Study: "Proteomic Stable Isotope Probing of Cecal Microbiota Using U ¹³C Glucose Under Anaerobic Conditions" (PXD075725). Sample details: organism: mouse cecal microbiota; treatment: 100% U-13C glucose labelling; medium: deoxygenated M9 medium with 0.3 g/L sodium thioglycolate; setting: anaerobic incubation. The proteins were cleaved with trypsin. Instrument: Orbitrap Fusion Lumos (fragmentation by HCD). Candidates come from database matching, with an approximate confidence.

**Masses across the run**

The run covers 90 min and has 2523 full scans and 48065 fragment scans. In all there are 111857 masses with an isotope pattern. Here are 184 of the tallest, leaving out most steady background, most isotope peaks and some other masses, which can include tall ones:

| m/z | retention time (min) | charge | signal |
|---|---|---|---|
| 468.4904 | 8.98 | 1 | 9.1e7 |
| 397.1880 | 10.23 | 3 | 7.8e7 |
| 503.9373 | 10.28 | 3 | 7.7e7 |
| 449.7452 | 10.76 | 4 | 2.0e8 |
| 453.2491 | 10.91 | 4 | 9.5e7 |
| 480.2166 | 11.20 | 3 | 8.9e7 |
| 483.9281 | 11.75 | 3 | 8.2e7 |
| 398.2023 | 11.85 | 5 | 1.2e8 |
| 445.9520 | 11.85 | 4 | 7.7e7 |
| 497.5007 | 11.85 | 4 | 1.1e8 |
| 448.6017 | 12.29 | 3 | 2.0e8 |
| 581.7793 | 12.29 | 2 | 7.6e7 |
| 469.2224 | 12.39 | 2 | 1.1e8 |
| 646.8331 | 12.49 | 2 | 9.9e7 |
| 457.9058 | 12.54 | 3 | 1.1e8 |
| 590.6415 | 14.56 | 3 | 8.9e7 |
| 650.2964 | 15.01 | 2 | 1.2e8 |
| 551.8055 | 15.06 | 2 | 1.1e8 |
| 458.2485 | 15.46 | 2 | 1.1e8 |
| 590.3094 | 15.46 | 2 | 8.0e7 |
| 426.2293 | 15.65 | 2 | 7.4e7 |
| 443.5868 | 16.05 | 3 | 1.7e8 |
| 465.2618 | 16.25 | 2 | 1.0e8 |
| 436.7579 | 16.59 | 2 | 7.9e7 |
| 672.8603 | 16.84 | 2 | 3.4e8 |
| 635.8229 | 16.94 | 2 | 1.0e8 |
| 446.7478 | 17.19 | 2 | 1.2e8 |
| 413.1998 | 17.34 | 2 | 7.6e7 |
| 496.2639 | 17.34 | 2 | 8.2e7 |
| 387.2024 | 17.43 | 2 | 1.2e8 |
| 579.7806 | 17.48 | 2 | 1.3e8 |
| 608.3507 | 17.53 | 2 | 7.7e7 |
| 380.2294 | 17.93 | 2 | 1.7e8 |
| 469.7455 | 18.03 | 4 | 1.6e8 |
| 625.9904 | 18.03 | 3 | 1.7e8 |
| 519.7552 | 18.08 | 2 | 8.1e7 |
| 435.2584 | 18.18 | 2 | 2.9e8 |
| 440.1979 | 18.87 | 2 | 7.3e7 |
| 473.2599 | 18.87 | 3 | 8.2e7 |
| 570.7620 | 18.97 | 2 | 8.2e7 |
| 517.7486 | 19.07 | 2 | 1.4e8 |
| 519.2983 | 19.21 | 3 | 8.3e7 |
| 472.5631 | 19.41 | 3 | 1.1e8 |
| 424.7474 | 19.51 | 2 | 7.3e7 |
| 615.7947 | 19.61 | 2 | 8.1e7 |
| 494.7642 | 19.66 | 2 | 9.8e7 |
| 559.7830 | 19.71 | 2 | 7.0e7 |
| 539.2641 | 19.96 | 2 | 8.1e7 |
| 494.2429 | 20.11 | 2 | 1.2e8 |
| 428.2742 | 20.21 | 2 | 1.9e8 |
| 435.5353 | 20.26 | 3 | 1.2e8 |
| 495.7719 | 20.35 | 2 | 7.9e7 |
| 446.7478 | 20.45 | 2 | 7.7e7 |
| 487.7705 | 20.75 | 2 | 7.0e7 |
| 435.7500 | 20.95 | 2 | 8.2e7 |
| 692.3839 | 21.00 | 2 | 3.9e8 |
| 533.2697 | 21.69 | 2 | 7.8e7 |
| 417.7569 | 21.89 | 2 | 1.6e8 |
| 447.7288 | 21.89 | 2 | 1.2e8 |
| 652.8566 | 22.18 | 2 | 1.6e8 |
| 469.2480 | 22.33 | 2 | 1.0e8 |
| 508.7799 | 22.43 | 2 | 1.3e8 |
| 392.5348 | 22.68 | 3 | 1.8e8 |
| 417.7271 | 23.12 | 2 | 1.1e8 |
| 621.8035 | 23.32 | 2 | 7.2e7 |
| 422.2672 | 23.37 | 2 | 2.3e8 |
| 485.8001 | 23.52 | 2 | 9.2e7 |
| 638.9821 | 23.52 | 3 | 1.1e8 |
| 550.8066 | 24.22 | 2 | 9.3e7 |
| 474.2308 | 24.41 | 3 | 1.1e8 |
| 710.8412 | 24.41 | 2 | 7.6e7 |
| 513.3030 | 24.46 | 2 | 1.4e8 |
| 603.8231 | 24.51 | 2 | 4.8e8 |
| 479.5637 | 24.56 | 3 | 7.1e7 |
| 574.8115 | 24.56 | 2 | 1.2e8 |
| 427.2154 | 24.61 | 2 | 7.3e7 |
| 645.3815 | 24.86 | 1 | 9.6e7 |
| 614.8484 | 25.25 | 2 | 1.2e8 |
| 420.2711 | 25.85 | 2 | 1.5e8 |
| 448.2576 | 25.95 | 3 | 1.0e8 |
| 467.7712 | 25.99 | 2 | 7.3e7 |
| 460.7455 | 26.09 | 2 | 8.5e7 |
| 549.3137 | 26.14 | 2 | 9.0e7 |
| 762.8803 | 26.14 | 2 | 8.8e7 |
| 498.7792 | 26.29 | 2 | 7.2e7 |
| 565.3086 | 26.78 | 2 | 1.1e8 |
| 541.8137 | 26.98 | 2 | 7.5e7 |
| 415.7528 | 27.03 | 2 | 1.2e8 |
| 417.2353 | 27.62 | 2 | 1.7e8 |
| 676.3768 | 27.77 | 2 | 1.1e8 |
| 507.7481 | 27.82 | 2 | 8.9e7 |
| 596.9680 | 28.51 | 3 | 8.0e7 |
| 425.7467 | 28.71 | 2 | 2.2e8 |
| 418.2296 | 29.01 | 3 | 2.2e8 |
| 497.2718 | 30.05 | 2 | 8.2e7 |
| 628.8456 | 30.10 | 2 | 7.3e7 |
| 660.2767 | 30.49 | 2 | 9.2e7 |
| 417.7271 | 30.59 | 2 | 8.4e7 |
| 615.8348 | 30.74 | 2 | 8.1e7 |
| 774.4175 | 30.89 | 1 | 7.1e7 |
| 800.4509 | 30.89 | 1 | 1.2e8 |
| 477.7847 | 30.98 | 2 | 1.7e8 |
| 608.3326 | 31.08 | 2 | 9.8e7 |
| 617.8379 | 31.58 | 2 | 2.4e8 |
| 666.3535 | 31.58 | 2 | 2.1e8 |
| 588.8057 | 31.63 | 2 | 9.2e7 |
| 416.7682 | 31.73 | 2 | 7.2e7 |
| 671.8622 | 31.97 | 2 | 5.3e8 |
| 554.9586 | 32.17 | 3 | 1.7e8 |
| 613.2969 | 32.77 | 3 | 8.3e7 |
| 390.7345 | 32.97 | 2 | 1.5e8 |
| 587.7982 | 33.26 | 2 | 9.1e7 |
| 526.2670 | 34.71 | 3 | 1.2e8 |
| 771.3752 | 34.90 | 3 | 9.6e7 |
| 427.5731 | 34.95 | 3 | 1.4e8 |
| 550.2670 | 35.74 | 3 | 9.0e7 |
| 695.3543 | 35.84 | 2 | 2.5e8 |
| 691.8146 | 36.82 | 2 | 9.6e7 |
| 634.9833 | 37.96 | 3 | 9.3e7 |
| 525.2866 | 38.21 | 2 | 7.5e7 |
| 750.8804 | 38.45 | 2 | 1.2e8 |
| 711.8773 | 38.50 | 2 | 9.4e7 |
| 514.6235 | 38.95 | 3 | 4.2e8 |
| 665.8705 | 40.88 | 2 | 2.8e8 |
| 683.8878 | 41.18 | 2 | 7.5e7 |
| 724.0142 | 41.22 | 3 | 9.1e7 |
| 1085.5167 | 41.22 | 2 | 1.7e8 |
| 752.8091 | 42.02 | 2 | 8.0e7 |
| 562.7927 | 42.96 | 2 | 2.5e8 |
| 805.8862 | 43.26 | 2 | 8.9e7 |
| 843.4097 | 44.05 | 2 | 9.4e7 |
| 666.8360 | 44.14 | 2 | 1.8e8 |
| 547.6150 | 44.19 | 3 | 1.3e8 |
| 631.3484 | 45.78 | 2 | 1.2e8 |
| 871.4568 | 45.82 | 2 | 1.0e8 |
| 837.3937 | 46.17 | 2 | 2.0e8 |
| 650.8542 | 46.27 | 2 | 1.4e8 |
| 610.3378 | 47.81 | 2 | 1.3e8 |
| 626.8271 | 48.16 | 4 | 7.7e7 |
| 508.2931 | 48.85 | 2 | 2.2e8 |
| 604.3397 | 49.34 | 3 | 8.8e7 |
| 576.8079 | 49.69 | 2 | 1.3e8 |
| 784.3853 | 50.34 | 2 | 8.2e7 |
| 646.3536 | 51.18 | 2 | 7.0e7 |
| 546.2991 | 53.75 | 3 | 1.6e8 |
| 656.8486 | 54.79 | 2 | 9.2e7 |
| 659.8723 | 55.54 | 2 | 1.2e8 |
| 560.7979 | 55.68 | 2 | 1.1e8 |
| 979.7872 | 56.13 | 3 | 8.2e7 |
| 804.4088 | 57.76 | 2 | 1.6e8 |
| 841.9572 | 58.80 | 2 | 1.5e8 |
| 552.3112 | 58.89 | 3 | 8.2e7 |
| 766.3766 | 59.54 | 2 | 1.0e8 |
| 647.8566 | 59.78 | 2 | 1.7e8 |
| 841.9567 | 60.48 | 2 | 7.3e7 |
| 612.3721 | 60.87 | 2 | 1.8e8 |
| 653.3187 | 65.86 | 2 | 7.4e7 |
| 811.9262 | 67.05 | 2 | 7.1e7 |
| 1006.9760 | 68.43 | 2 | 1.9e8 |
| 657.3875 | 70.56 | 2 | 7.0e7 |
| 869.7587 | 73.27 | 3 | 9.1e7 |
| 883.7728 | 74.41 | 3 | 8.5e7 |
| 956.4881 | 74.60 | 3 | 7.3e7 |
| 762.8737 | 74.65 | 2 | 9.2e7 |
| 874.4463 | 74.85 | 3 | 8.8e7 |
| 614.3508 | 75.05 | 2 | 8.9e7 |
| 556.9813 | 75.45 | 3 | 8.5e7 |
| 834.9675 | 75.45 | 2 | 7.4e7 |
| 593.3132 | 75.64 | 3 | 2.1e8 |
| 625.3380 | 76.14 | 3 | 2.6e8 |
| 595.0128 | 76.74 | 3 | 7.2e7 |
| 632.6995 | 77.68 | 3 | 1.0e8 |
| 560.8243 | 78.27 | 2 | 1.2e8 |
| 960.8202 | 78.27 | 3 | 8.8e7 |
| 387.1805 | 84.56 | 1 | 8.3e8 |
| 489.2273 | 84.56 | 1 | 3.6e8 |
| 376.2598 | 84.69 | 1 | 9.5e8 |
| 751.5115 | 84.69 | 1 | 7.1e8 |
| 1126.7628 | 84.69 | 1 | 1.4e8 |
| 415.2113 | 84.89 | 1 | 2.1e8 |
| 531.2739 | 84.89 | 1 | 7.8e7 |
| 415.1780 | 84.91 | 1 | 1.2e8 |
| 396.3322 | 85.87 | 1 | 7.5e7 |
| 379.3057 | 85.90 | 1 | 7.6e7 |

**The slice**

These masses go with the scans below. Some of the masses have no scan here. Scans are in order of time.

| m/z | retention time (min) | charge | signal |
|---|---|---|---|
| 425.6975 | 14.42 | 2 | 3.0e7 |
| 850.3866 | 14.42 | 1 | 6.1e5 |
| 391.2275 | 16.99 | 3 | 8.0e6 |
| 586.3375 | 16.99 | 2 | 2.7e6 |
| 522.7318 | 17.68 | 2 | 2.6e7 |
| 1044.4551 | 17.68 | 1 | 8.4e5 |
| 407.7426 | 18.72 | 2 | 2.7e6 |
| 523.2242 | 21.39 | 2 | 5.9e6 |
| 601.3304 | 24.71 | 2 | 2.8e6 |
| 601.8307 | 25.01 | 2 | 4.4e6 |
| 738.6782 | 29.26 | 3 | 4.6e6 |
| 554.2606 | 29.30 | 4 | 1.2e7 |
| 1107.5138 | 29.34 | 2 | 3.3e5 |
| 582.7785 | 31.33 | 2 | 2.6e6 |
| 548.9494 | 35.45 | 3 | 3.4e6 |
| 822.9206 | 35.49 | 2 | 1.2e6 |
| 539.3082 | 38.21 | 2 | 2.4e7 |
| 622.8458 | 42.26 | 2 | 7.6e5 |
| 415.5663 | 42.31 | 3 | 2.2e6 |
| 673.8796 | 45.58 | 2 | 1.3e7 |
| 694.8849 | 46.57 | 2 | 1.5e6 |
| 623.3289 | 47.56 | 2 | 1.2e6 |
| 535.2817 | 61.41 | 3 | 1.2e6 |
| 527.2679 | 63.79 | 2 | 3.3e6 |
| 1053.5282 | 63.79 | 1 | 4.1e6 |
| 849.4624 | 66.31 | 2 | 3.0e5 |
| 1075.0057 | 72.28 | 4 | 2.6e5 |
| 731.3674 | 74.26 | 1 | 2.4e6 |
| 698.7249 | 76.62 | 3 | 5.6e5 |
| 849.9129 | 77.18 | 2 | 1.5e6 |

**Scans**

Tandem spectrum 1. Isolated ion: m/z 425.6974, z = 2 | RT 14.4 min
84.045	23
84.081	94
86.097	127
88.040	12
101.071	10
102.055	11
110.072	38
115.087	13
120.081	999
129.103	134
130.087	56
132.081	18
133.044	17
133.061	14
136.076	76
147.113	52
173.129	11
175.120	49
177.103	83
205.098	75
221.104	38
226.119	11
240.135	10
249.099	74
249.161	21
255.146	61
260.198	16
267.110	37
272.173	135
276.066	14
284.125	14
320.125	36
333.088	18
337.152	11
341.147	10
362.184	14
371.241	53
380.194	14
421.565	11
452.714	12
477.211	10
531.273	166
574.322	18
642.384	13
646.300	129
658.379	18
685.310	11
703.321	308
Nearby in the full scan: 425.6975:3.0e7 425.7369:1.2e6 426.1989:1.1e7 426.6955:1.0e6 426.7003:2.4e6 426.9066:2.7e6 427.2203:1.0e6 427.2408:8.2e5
Rank 1: FGDC(+57.02)VPR - near certain, 99%
Fragment matches:
  175.120 y1
  272.173 y2
  371.241 y3
  531.273 y4
  646.300 y5
  703.321 y6
  205.098 b2
  320.125 b3
  255.146 y2-NH3
  685.310 y6-H2O
  177.103 a2
  276.066 internal DC(+57.02)
  333.088 internal GDC(+57.02)
  88.040 imm. D
  120.081 imm. F
  133.044 imm. C(cam)

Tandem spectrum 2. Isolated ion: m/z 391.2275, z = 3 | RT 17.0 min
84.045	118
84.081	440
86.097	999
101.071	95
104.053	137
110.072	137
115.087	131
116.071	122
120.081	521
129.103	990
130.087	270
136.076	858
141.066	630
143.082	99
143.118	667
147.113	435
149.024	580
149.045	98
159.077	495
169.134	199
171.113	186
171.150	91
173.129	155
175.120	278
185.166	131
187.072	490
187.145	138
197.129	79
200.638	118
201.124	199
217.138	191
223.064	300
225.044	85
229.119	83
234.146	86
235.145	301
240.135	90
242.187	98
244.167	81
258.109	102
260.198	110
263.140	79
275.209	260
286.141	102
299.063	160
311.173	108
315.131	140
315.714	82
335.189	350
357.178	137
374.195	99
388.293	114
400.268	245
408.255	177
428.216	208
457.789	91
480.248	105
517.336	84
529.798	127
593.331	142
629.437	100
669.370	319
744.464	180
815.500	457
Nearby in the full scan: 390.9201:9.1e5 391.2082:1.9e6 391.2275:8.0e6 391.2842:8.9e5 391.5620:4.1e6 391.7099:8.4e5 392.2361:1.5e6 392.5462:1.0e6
Rank 1: ADAVADQLIKK - near certain, 99%
Fragment matches:
  147.113 y1
  275.209 y2
  388.293 y3
  629.437 y5
  744.464 y6
  815.500 y7
  408.255 y7++
  457.789 y8++
  187.072 b2
  258.109 b3
  357.178 b4
  428.216 b5
  129.103 y1-H2O
  130.087 y1-NH3
  159.077 a2
  286.141 internal DAV
  315.131 internal ADQ
  84.045 imm. Q-NH3
  84.081 imm. K-NH3
  86.097 imm. L/I
  101.071 imm. Q

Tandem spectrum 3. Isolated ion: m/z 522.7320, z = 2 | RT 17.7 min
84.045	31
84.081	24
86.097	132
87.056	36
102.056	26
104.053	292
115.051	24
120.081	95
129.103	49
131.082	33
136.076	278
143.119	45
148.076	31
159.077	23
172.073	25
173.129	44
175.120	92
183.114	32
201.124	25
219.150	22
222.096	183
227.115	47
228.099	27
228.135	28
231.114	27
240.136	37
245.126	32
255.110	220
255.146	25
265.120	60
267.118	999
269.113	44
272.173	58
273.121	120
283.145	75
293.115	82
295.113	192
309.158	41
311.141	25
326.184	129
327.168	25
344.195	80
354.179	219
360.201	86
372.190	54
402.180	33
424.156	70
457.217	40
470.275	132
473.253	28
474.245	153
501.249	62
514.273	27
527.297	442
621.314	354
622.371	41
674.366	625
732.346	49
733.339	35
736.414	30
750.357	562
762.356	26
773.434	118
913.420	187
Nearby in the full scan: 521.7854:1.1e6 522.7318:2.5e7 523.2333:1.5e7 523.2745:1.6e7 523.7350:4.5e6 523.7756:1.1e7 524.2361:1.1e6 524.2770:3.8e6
Rank 1: MYEFNGQR - near certain, 99%
Fragment matches:
  175.120 y1
  360.201 y3
  474.245 y4
  621.314 y5
  750.357 y6
  913.420 y7
  457.217 y7++
  295.113 b2
  424.156 b3
  732.346 y6-H2O
  267.118 a2
  172.073 internal NG
  265.120 internal YE-CO
  293.115 internal YE
  84.045 imm. E-H2O
  87.056 imm. N
  102.056 imm. E
  104.053 imm. M
  120.081 imm. F
  136.076 imm. Y

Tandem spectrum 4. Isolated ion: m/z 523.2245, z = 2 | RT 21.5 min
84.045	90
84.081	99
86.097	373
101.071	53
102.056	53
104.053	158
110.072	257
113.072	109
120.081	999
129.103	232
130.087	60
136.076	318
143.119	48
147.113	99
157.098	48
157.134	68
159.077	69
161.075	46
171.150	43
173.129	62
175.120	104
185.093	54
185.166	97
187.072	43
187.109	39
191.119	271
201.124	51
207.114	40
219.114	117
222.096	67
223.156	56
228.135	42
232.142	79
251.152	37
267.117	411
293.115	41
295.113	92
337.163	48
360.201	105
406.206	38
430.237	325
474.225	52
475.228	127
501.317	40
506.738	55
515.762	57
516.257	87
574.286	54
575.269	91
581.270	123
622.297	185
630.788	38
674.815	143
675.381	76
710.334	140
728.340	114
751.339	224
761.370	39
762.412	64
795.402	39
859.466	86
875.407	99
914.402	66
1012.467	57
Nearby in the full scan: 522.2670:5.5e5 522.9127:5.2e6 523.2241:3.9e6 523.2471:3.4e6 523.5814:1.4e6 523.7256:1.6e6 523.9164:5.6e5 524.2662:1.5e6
Compared with scan 3, the neutral mass is about 0.99 Da heavier. The peaks in common include that scan's b2, y1 and y3. Shifted by that mass: scan 3's y4 to 475.228, y5 to 622.297, y6 to 751.339, y7 to 914.402.
Rank 1: MYEFN(+0.98)GQR - near certain, 99%
Fragment matches:
  175.120 y1
  360.201 y3
  475.228 y4
  622.297 y5
  751.339 y6
  914.402 y7
  295.113 b2
  267.117 a2
  84.045 imm. E-H2O
  101.071 imm. Q
  102.056 imm. E
  104.053 imm. M
  120.081 imm. F
  136.076 imm. Y

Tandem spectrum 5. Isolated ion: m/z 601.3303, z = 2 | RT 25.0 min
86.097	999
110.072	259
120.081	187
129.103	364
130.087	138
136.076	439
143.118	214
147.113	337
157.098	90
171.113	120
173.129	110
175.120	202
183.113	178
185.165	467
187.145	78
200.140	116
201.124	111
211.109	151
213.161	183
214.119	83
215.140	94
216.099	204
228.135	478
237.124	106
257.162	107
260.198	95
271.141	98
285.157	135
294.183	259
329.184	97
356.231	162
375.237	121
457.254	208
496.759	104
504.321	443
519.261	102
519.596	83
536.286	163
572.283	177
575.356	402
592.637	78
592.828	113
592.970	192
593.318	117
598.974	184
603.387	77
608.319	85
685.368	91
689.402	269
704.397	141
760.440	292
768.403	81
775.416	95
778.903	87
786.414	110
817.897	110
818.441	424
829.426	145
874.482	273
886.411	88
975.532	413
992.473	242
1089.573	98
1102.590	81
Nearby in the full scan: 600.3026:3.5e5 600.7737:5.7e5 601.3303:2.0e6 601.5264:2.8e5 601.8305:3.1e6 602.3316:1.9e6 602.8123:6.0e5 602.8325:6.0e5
Rank 1: VGGGINESITVR - near certain, 99%
Fragment matches:
  175.120 y1
  375.237 y3
  575.356 y5
  704.397 y6
  818.441 y7
  1102.590 y11
  157.098 b2
  214.119 b3
  271.141 b4
  257.162 y2-NH3
  129.103 a2
  228.135 internal GGI
  285.157 internal GIN
  86.097 imm. L/I

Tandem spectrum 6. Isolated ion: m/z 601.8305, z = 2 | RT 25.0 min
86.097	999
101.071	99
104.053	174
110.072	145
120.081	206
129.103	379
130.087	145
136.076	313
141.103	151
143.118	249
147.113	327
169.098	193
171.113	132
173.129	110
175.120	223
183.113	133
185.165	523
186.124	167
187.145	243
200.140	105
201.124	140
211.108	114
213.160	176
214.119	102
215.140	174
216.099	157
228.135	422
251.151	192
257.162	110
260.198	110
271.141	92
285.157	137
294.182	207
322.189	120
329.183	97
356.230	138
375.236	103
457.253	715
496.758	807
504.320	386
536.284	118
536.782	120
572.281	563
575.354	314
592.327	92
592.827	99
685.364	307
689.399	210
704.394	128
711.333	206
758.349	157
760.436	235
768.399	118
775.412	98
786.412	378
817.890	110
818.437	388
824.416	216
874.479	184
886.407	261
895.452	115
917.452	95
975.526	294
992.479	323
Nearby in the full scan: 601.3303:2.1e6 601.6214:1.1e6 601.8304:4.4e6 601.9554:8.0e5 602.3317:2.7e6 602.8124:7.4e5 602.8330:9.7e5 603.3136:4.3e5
Rank 1: VGGGINESITVR picked at isotope +1 - very likely, 90%
Fragment matches:
  175.120 y1
  375.236 y3
  575.354 y5
  704.394 y6
  818.437 y7
  214.119 b3
  271.141 b4
  257.162 y2-NH3
  129.103 a2
  186.124 a3
  592.327 p-H2O++
  228.135 internal GGI
  285.157 internal GIN
  86.097 imm. L/I
  592.827 p-H2O++ M+1

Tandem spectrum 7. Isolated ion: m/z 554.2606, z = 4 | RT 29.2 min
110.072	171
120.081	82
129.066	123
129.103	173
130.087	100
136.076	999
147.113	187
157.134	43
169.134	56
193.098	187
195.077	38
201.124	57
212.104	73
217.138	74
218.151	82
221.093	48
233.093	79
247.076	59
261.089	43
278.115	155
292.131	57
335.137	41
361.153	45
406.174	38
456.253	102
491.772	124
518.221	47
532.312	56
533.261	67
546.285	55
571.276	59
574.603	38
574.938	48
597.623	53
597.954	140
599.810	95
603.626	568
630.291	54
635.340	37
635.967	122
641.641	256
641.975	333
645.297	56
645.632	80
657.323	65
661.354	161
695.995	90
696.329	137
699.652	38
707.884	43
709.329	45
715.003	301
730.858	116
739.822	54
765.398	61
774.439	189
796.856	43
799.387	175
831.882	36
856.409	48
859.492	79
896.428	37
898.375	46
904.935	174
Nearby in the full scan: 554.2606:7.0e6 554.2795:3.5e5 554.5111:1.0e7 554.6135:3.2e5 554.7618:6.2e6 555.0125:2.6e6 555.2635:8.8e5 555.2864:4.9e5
Rank 1: AGYNPNHFDSEAHIESNLAK - near certain, 99%
Fragment matches:
  147.113 y1
  218.151 y2
  532.312 y5
  661.354 y6
  774.439 y7
  456.253 y8++
  491.772 y9++
  599.810 y11++
  657.323 y12++
  730.858 y13++
  799.387 y14++
  533.261 y14+++
  856.409 y15++
  571.276 y15+++
  904.935 y16++
  603.626 y16+++
  641.641 y17+++
  695.995 y18+++
  715.003 y19+++
  129.066 b2
  292.131 b3
  406.174 b4
  129.103 y1-H2O
  130.087 y1-NH3
  201.124 y2-NH3
  896.428 y16-NH3++
  193.098 internal GY-CO
  212.104 internal NP
  221.093 internal GY
  278.115 internal YN
  335.137 internal GYN
  110.072 imm. H
  120.081 imm. F
  136.076 imm. Y
  641.975 y17+++ M+1
  696.329 y18+++ M+1

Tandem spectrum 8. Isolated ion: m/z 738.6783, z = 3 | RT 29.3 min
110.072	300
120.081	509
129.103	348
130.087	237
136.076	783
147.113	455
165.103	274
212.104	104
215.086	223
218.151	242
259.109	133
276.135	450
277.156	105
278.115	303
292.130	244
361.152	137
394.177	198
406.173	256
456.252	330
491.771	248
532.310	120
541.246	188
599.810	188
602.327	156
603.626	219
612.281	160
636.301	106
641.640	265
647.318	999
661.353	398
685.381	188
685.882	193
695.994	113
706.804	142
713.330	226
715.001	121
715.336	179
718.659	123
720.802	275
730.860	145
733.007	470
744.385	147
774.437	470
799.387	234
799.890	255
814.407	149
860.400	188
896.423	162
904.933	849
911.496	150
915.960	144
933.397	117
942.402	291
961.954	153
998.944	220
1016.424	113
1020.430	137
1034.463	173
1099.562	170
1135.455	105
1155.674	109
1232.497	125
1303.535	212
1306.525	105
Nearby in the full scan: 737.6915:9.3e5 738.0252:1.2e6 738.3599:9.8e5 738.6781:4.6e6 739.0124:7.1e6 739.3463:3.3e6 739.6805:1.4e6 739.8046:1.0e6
Same neutral mass as scan 7, at another charge and at about the same time. Shared peaks include that scan's y9++, y11++, y13++, y14++, y16++, y17+++, y18+++ and y19+++.
Rank 1: AGYNPNHFDSEAHIESNLAK - near certain, 99%
Fragment matches:
  147.113 y1
  218.151 y2
  532.310 y5
  661.353 y6
  774.437 y7
  911.496 y8
  456.252 y8++
  491.771 y9++
  599.810 y11++
  730.860 y13++
  799.387 y14++
  904.933 y16++
  961.954 y17++
  641.640 y17+++
  695.994 y18+++
  715.001 y19+++
  292.130 b3
  406.173 b4
  1016.424 b9
  1232.497 b11
  1303.535 b12
  720.802 b13++
  942.402 b17++
  998.944 b18++
  1034.463 b19++
  129.103 y1-H2O
  130.087 y1-NH3
  896.423 y16-NH3++
  933.397 b17-H2O++
  733.007 p-NH3+++
  212.104 internal NP
  278.115 internal YN
  110.072 imm. H
  120.081 imm. F
  136.076 imm. Y
  715.336 y19+++ M+1
  799.890 y14++ M+1

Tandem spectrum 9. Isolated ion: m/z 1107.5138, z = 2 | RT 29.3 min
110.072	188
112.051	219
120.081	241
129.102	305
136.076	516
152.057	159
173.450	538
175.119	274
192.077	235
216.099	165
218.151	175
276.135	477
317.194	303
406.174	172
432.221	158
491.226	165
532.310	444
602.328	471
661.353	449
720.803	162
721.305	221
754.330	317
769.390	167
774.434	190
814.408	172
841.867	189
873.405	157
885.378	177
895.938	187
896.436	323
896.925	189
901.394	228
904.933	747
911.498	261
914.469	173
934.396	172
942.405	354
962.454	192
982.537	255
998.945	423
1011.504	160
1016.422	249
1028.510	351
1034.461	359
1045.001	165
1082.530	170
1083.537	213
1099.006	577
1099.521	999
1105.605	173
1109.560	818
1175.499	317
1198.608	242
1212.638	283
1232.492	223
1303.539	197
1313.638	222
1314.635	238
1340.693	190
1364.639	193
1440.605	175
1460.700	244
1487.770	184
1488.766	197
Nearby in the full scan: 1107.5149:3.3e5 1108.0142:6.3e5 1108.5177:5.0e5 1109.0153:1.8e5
The same neutral mass as scan 8, in a different charge state and at about the same time. The peaks in common include that scan's b18++, b19++, y2, y5, y6, y7, y8 and y16++.
Rank 1: AGYNPNHFDSEAHIESNLAK - near certain, 99%
Fragment matches:
  218.151 y2
  532.310 y5
  661.353 y6
  774.434 y7
  911.498 y8
  982.537 y9
  1198.608 y11
  1313.638 y12
  1460.700 y13
  904.933 y16++
  406.174 b4
  754.330 b7
  901.394 b8
  1016.422 b9
  1232.492 b11
  1303.539 b12
  1440.605 b13
  720.803 b13++
  841.867 b15++
  885.378 b16++
  942.405 b17++
  998.945 b18++
  1034.461 b19++
  129.102 y1-H2O
  895.938 y16-H2O++
  873.405 a8
  1099.006 p-NH3++
  110.072 imm. H
  120.081 imm. F
  136.076 imm. Y
  721.305 b13++ M+1
  896.436 y16-H2O++ M+1
  1314.635 y12 M+1

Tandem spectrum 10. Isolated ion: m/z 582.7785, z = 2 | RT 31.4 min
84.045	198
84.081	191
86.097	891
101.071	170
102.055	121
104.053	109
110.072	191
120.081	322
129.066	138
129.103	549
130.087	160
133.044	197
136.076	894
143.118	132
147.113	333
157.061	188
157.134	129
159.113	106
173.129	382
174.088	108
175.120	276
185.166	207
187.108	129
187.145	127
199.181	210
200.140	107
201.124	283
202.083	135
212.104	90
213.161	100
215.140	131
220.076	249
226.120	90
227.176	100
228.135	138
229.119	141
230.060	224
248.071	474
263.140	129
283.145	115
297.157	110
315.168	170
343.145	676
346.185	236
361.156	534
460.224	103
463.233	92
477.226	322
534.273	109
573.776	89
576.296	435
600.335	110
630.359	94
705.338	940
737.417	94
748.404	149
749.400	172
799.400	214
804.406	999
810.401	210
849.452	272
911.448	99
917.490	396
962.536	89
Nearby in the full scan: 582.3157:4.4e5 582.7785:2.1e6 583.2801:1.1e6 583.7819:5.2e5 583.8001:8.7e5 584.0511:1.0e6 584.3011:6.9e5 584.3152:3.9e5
Rank 1: C(+57.02)SIVEVMGNR - near certain, 99%
Fragment matches:
  175.120 y1
  346.185 y3
  477.226 y4
  576.296 y5
  705.338 y6
  804.406 y7
  917.490 y8
  248.071 b2
  361.156 b3
  460.224 b4
  230.060 b2-H2O
  343.145 b3-H2O
  133.044 a1
  220.076 a2
  573.776 p-H2O++
  173.129 internal SI-CO
  185.166 internal IV-CO
  201.124 internal SI
  213.161 internal IV
  229.119 internal VE
  84.045 imm. E-H2O
  86.097 imm. L/I
  102.055 imm. E
  104.053 imm. M

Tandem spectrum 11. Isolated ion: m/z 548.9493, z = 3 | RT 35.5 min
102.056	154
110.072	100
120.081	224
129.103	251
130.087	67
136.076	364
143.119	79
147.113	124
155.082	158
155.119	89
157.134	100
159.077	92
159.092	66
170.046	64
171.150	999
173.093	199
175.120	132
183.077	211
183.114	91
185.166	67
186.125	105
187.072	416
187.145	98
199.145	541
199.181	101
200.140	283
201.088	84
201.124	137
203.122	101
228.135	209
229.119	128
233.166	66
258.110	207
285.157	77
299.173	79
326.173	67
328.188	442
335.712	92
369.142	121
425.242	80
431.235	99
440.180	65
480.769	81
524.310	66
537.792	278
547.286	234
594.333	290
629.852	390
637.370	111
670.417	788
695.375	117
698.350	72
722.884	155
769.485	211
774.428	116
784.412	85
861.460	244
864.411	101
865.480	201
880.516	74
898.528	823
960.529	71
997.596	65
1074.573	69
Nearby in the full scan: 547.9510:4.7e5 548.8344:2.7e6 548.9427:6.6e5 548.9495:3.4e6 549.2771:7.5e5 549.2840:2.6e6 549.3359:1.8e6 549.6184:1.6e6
Rank 1: EAGEALNVSHTTFLR - near certain, 99%
Fragment matches:
  175.120 y1
  637.370 y5
  774.428 y6
  861.460 y7
  431.235 y7++
  960.529 y8
  480.769 y8++
  1074.573 y9
  537.792 y9++
  594.333 y10++
  629.852 y11++
  722.884 y13++
  201.088 b2
  258.110 b3
  183.077 b2-H2O
  369.142 b4-H2O
  440.180 b5-H2O
  102.056 a1
  173.093 a2
  299.173 internal ALN
  110.072 imm. H
  120.081 imm. F
Looks chimeric with: VVEVPVEVVK, charge 2, m/z 548.83; its peaks: y1 147.113, b2 199.145, b3 328.188, b5 524.310, y6 670.417, y7 769.485, y8 898.528, y9 997.596

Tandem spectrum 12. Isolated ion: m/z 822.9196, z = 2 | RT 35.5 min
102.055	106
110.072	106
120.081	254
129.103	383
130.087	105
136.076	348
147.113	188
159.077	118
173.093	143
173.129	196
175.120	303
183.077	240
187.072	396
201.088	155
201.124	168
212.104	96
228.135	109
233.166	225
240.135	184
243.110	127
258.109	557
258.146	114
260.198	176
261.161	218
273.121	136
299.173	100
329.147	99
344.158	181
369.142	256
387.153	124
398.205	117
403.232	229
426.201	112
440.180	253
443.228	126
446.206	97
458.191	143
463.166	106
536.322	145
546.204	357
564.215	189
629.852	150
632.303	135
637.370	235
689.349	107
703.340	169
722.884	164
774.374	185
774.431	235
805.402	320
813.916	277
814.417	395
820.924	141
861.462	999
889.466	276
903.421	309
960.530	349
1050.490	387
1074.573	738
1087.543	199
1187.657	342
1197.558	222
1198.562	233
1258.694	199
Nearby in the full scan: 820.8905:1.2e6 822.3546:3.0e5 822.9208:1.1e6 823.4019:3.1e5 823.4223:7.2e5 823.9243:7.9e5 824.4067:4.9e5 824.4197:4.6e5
The same neutral mass as scan 11, at another charge and at about the same time. Recurring here: scan 11's y1, y5, y6, y7, y8, y9, y11++ and y13++.
Rank 1: EAGEALNVSHTTFLR - near certain, 99%
Fragment matches:
  175.120 y1
  536.322 y4
  637.370 y5
  774.431 y6
  861.462 y7
  960.530 y8
  1074.573 y9
  1187.657 y10
  1258.694 y11
  629.852 y11++
  722.884 y13++
  201.088 b2
  258.109 b3
  387.153 b4
  458.191 b5
  183.077 b2-H2O
  369.142 b4-H2O
  440.180 b5-H2O
  102.055 a1
  173.093 a2
  813.916 p-H2O++
  814.417 p-NH3++
  159.077 internal GE-CO
  187.072 internal GE
  228.135 internal LN
  233.166 internal FL-CO
  261.161 internal FL
  299.173 internal ALN
  329.147 internal AGEA
  110.072 imm. H
  120.081 imm. F

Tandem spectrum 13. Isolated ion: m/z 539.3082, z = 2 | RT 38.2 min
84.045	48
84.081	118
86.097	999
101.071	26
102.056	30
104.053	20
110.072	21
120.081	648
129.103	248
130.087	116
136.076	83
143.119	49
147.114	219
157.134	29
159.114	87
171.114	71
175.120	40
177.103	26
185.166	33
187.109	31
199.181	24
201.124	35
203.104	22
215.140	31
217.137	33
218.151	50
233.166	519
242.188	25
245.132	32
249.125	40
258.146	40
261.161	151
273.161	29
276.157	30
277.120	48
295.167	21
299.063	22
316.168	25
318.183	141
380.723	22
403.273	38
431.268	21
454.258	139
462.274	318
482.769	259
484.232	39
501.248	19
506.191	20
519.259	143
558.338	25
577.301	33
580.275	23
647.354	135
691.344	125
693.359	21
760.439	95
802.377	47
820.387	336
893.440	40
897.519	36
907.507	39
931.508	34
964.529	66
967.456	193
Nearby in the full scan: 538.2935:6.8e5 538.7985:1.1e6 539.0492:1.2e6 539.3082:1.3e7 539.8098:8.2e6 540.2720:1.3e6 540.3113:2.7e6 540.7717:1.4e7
Rank 1: LGFLKGWEK - near certain, 99%
Fragment matches:
  147.114 y1
  276.157 y2
  519.259 y4
  647.354 y5
  760.439 y6
  380.723 y6++
  907.507 y7
  454.258 y7++
  964.529 y8
  482.769 y8++
  171.114 b2
  318.183 b3
  431.268 b4
  931.508 b8
  129.103 y1-H2O
  130.087 y1-NH3
  258.146 y2-H2O
  501.248 y4-H2O
  143.119 a2
  403.273 a4
  233.166 internal FL-CO
  242.188 internal LK
  261.161 internal FL
  84.045 imm. E-H2O
  84.081 imm. K-NH3
  86.097 imm. L/I
  102.056 imm. E
  120.081 imm. F

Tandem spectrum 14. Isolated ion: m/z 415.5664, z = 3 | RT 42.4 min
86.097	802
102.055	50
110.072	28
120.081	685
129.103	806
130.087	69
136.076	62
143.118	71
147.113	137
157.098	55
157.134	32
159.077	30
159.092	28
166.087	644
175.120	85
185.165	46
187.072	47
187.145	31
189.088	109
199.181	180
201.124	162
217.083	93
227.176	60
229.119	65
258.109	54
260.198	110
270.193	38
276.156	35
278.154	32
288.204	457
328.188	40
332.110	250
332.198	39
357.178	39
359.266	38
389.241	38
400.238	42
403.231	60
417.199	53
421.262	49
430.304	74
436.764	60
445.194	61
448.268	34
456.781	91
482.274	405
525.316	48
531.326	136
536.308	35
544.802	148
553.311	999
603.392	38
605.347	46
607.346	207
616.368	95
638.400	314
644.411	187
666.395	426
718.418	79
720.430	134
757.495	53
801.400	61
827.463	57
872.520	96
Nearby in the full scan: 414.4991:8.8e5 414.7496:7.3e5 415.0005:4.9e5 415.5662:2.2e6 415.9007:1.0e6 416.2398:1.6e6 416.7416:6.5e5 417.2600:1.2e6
Rank 1: GVSEDILKDLR - near certain, 99%
Fragment matches:
  175.120 y1
  288.204 y2
  403.231 y3
  531.326 y4
  644.411 y5
  757.495 y6
  872.520 y7
  436.764 y7++
  544.802 y9++
  157.098 b2
  270.193 y2-H2O
  129.103 a2
  332.110 internal SED
  445.194 internal SEDI
  86.097 imm. L/I
  102.055 imm. E

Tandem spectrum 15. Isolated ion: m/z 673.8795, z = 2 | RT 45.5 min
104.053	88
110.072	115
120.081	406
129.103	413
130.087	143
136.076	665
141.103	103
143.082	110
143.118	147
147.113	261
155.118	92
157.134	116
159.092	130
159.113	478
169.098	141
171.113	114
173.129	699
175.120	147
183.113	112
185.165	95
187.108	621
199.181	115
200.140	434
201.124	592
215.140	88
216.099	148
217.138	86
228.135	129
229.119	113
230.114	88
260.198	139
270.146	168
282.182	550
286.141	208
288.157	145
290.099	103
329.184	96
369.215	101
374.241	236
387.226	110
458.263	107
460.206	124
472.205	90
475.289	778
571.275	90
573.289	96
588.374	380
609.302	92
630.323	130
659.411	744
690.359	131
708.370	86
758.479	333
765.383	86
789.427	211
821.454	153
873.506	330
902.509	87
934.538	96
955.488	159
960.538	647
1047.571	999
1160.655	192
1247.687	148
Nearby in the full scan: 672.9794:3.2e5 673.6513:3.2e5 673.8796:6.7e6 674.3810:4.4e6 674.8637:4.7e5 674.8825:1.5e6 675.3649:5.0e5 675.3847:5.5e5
Rank 1: VSLSSDVAITNLK - near certain, 99%
Fragment matches:
  147.113 y1
  260.198 y2
  374.241 y3
  475.289 y4
  588.374 y5
  659.411 y6
  758.479 y7
  873.506 y8
  960.538 y9
  1047.571 y10
  1160.655 y11
  1247.687 y12
  187.108 b2
  387.226 b4
  129.103 y1-H2O
  130.087 y1-NH3
  458.263 y4-NH3
  169.098 b2-H2O
  282.182 b3-H2O
  369.215 b4-H2O
  571.275 b6-H2O
  159.113 a2
  143.118 internal VA-CO
  171.113 internal VA
  173.129 internal SL-CO
  183.113 internal SL-H2O
  200.140 internal NL-CO
  201.124 internal SL
  215.140 internal IT
  216.099 internal TN
  228.135 internal NL
  270.146 internal SLS-H2O
  286.141 internal DVA
  288.157 internal SLS
  290.099 internal SSD
  329.184 internal ITN

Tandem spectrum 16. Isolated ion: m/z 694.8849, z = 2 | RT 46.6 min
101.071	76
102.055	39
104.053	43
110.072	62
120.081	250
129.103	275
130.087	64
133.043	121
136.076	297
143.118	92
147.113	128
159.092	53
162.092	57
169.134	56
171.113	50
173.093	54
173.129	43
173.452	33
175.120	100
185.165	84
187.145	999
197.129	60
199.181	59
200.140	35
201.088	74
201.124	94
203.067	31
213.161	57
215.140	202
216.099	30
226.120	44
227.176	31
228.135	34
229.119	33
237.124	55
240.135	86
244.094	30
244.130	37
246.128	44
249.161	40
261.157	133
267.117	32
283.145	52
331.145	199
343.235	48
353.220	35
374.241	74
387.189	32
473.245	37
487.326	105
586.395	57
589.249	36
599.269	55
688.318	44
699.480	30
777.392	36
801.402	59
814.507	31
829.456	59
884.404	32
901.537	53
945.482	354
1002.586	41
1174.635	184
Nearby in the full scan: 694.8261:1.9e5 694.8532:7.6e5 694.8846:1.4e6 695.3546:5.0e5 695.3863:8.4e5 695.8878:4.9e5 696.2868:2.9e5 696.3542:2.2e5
Rank 1: TLGDTSDIVLINK - near certain, 99%
Fragment matches:
  147.113 y1
  261.157 y2
  374.241 y3
  487.326 y4
  586.395 y5
  699.480 y6
  814.507 y7
  901.537 y8
  1002.586 y9
  1174.635 y11
  215.140 b2
  387.189 b4
  129.103 y1-H2O
  130.087 y1-NH3
  244.130 y2-NH3
  197.129 b2-H2O
  187.145 a2

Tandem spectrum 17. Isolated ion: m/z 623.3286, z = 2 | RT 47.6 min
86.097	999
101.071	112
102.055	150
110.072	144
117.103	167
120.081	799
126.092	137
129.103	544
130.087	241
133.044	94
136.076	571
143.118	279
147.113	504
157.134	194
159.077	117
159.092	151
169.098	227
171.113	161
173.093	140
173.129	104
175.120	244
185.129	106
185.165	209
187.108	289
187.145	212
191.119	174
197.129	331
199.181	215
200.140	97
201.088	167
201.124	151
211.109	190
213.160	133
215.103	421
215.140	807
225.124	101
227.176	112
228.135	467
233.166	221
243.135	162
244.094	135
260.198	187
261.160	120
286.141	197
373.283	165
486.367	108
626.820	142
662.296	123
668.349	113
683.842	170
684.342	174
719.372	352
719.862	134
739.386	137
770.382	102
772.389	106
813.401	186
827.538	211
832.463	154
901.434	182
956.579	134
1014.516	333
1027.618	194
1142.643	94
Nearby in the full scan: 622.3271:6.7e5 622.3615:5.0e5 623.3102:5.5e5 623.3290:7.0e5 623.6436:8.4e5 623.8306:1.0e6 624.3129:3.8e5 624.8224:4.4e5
Rank 1: VANEIAEAIGMK - very likely, 90%
Fragment matches:
  147.113 y1
  719.372 y7
  832.463 y8
  171.113 b2
  129.103 y1-H2O
  130.087 y1-NH3
  143.118 a2
  86.097 imm. L/I
  102.055 imm. E

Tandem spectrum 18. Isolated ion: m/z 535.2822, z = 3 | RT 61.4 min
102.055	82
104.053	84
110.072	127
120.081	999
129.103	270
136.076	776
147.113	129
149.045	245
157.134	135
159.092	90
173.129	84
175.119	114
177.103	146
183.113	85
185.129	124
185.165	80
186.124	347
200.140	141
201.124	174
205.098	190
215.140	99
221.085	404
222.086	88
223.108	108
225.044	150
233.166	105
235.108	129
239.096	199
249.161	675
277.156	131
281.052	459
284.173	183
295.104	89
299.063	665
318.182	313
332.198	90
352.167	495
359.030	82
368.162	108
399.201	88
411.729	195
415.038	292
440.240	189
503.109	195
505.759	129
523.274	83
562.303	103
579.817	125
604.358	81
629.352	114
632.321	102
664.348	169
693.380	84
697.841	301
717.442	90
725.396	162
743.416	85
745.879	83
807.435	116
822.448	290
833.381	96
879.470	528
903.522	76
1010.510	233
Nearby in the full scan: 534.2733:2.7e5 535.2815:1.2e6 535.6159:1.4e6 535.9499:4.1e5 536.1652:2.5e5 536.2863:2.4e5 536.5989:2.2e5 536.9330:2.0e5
Rank 1: LYGFLMGPGGLVDHK - near certain, 99%
Fragment matches:
  147.113 y1
  284.173 y2
  399.201 y3
  725.396 y7
  822.448 y8
  411.729 y8++
  879.470 y9
  440.240 y9++
  1010.510 y10
  505.759 y10++
  562.303 y11++
  664.348 y13++
  745.879 y14++
  277.156 b2
  129.103 y1-H2O
  249.161 a2
  177.103 internal GF-CO
  205.098 internal GF
  318.182 internal GFL
  368.162 internal YGF
  104.053 imm. M
  110.072 imm. H
  120.081 imm. F
  136.076 imm. Y

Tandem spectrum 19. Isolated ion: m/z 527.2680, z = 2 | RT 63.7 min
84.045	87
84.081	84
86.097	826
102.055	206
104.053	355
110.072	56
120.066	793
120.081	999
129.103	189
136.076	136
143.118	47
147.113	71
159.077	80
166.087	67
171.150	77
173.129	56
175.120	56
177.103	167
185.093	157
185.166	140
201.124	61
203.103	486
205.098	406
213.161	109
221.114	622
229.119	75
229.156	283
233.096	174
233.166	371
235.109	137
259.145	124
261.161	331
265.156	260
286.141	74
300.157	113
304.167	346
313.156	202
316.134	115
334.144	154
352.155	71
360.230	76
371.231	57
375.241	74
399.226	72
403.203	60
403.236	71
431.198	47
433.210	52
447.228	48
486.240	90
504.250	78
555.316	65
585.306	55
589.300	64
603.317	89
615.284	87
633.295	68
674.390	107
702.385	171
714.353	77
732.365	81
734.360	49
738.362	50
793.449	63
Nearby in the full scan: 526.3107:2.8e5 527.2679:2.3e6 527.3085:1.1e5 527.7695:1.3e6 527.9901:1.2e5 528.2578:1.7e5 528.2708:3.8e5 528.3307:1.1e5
Rank 1: FGVVEGLMTT - near certain, 99%
Fragment matches:
  120.066 y1
  221.114 y2
  352.155 y3
  205.098 b2
  304.167 b3
  403.236 b4
  589.300 b6
  702.385 b7
  102.055 y1-H2O
  203.103 y2-H2O
  334.144 y3-H2O
  447.228 y4-H2O
  504.250 y5-H2O
  633.295 y6-H2O
  732.365 y7-H2O
  177.103 a2
  375.241 a4
  674.390 a7
  201.124 internal VE-CO
  229.119 internal VE
  233.096 internal MT
  286.141 internal VEG
  300.157 internal EGL
  399.226 internal VEGL
  403.203 internal GLMT
  431.198 internal EGLM
  84.045 imm. E-H2O
  86.097 imm. L/I
  104.053 imm. M
  120.081 imm. F

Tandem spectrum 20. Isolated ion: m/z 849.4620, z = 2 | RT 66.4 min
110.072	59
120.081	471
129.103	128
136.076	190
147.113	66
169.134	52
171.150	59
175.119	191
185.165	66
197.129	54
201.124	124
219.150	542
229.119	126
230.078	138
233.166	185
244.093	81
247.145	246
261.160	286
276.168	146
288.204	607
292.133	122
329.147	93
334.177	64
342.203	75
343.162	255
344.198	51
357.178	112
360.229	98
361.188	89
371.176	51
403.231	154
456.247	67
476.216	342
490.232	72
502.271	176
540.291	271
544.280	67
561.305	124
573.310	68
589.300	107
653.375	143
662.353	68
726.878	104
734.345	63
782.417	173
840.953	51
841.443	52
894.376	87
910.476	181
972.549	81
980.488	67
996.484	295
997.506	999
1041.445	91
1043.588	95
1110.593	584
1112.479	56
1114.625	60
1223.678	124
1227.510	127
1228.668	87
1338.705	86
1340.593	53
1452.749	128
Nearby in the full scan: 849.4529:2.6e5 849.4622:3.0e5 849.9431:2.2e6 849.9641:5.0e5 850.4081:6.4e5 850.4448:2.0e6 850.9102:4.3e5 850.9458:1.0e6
Rank 1: QDLLNAASNADAIIIR - very likely, 90%
Fragment matches:
  175.119 y1
  288.204 y2
  972.549 y9
  1043.588 y10
  1114.625 y11
  1228.668 y12
  244.093 b2
  357.178 b3
  980.488 b10-H2O
  840.953 p-NH3++

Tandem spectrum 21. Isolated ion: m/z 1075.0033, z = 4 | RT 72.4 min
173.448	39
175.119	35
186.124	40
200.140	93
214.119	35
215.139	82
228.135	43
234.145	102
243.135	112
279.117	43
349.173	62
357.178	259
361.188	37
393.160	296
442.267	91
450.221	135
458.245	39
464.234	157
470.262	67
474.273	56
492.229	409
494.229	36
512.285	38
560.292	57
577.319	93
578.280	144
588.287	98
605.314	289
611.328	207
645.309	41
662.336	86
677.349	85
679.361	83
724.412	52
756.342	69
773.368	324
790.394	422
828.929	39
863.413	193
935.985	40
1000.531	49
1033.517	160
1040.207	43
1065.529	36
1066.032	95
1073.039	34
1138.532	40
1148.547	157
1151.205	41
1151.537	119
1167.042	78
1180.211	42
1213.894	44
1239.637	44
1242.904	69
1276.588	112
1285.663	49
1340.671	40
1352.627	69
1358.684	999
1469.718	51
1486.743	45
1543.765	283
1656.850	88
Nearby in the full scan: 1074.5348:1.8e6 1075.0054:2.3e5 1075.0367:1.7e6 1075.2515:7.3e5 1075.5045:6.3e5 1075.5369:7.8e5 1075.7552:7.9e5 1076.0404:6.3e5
Rank 1: IENITSTSPEMERYDVVGPIC(+57.02)ESSDTFGTDELLPTTHR - very likely, 90%
Fragment matches:
  175.119 y1
  611.328 y5
  724.412 y6
  1239.637 y11
  1138.532 y20++
  1167.042 y21++
  1151.205 y30+++
  1180.211 y31+++
  1213.894 y32+++
  1242.904 y33+++
  1276.588 y34+++
  243.135 b2
  357.178 b3
  470.262 b4
  215.139 a2
  442.267 a4
  1151.537 y30+++ M+1

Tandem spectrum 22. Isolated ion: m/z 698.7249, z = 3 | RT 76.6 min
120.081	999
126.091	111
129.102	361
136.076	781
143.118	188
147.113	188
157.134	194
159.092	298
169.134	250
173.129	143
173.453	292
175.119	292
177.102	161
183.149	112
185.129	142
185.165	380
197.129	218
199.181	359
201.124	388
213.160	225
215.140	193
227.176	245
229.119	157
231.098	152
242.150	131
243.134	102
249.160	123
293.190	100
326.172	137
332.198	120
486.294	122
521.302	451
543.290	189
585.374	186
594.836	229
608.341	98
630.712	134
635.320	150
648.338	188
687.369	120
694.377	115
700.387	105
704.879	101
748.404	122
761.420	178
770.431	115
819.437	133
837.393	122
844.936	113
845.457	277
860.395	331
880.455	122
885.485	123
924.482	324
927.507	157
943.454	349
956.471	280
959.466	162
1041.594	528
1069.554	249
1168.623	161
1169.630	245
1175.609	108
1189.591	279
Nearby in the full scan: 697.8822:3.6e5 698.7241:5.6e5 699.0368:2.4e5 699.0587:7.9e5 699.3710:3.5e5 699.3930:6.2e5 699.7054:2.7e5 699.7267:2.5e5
Rank 1: AGIAEIVTAVAYLQAHPEIK - very likely, 90%
Fragment matches:
  147.113 y1
  486.294 y4
  1169.630 y10
  770.431 y14++
  242.150 b3
  129.102 y1-H2O
  761.420 y14-H2O++
  136.076 imm. Y

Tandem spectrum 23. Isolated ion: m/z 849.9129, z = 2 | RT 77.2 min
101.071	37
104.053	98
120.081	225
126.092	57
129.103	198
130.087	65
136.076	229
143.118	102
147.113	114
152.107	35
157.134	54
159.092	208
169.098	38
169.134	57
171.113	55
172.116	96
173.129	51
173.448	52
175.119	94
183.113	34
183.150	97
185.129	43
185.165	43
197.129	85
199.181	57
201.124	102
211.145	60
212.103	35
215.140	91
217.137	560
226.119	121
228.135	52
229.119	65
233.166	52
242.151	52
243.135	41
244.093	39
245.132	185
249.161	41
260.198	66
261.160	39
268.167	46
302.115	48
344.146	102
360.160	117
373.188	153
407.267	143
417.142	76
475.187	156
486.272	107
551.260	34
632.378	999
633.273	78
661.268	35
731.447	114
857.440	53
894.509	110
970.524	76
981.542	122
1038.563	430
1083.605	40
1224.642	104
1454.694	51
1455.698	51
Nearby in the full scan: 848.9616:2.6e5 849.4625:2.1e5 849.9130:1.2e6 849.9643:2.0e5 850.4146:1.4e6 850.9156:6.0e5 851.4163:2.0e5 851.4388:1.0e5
Rank 1: MLDDWGSYVPQFLK - near certain, 99%
Fragment matches:
  147.113 y1
  260.198 y2
  407.267 y3
  632.378 y5
  731.447 y6
  894.509 y7
  981.542 y8
  1038.563 y9
  1224.642 y10
  1454.694 y12
  245.132 b2
  360.160 b3
  475.187 b4
  661.268 b5
  129.103 y1-H2O
  130.087 y1-NH3
  217.137 a2
  633.273 a5
  169.134 internal VP-CO
  197.129 internal VP
  201.124 internal LD-CO
  226.119 internal PQ
  229.119 internal LD
  233.166 internal FL-CO
  261.160 internal FL
  302.115 internal DW
  344.146 internal LDD
  373.188 internal PQF
  417.142 internal DDW
  486.272 internal PQFL
  101.071 imm. Q
  104.053 imm. M
  120.081 imm. F
  136.076 imm. Y
  159.092 imm. W
  1455.698 y12 M+1

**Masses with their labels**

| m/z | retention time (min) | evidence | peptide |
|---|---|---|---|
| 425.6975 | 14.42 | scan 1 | FGDC(+57.02)VPR |
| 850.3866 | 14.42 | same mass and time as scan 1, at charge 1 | FGDC(+57.02)VPR |
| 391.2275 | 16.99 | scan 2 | ADAVADQLIKK |
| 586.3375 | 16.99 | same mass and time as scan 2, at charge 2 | ADAVADQLIKK |
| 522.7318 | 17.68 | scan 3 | MYEFNGQR |
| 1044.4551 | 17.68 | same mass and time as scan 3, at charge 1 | MYEFNGQR |
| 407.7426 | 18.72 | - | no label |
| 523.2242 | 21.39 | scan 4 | MYEFN(+0.98)GQR |
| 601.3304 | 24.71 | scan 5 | VGGGINESITVR |
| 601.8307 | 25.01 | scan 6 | VGGGINESITVR picked at isotope +1 |
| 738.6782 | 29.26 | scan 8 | AGYNPNHFDSEAHIESNLAK |
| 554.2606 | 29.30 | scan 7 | AGYNPNHFDSEAHIESNLAK |
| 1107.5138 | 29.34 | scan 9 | AGYNPNHFDSEAHIESNLAK |
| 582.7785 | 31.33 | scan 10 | C(+57.02)SIVEVMGNR |
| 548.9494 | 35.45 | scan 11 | EAGEALNVSHTTFLR |
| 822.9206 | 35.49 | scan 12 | EAGEALNVSHTTFLR |
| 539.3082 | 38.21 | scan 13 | LGFLKGWEK |
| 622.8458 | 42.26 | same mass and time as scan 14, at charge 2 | GVSEDILKDLR |
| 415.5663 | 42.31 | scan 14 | GVSEDILKDLR |
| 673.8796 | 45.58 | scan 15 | VSLSSDVAITNLK |
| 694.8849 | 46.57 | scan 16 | TLGDTSDIVLINK |
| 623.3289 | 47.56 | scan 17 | VANEIAEAIGMK |
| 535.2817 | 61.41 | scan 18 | LYGFLMGPGGLVDHK |
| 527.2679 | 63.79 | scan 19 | FGVVEGLMTT |
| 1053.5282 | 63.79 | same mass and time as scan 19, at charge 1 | FGVVEGLMTT |
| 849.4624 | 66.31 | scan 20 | QDLLNAASNADAIIIR |
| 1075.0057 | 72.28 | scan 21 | IENITSTSPEMERYDVVGPIC(+57.02)ESSDTFGTDELLPTTHR |
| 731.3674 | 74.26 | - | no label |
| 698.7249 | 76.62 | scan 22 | AGIAEIVTAVAYLQAHPEIK |
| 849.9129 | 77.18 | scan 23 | MLDDWGSYVPQFLK |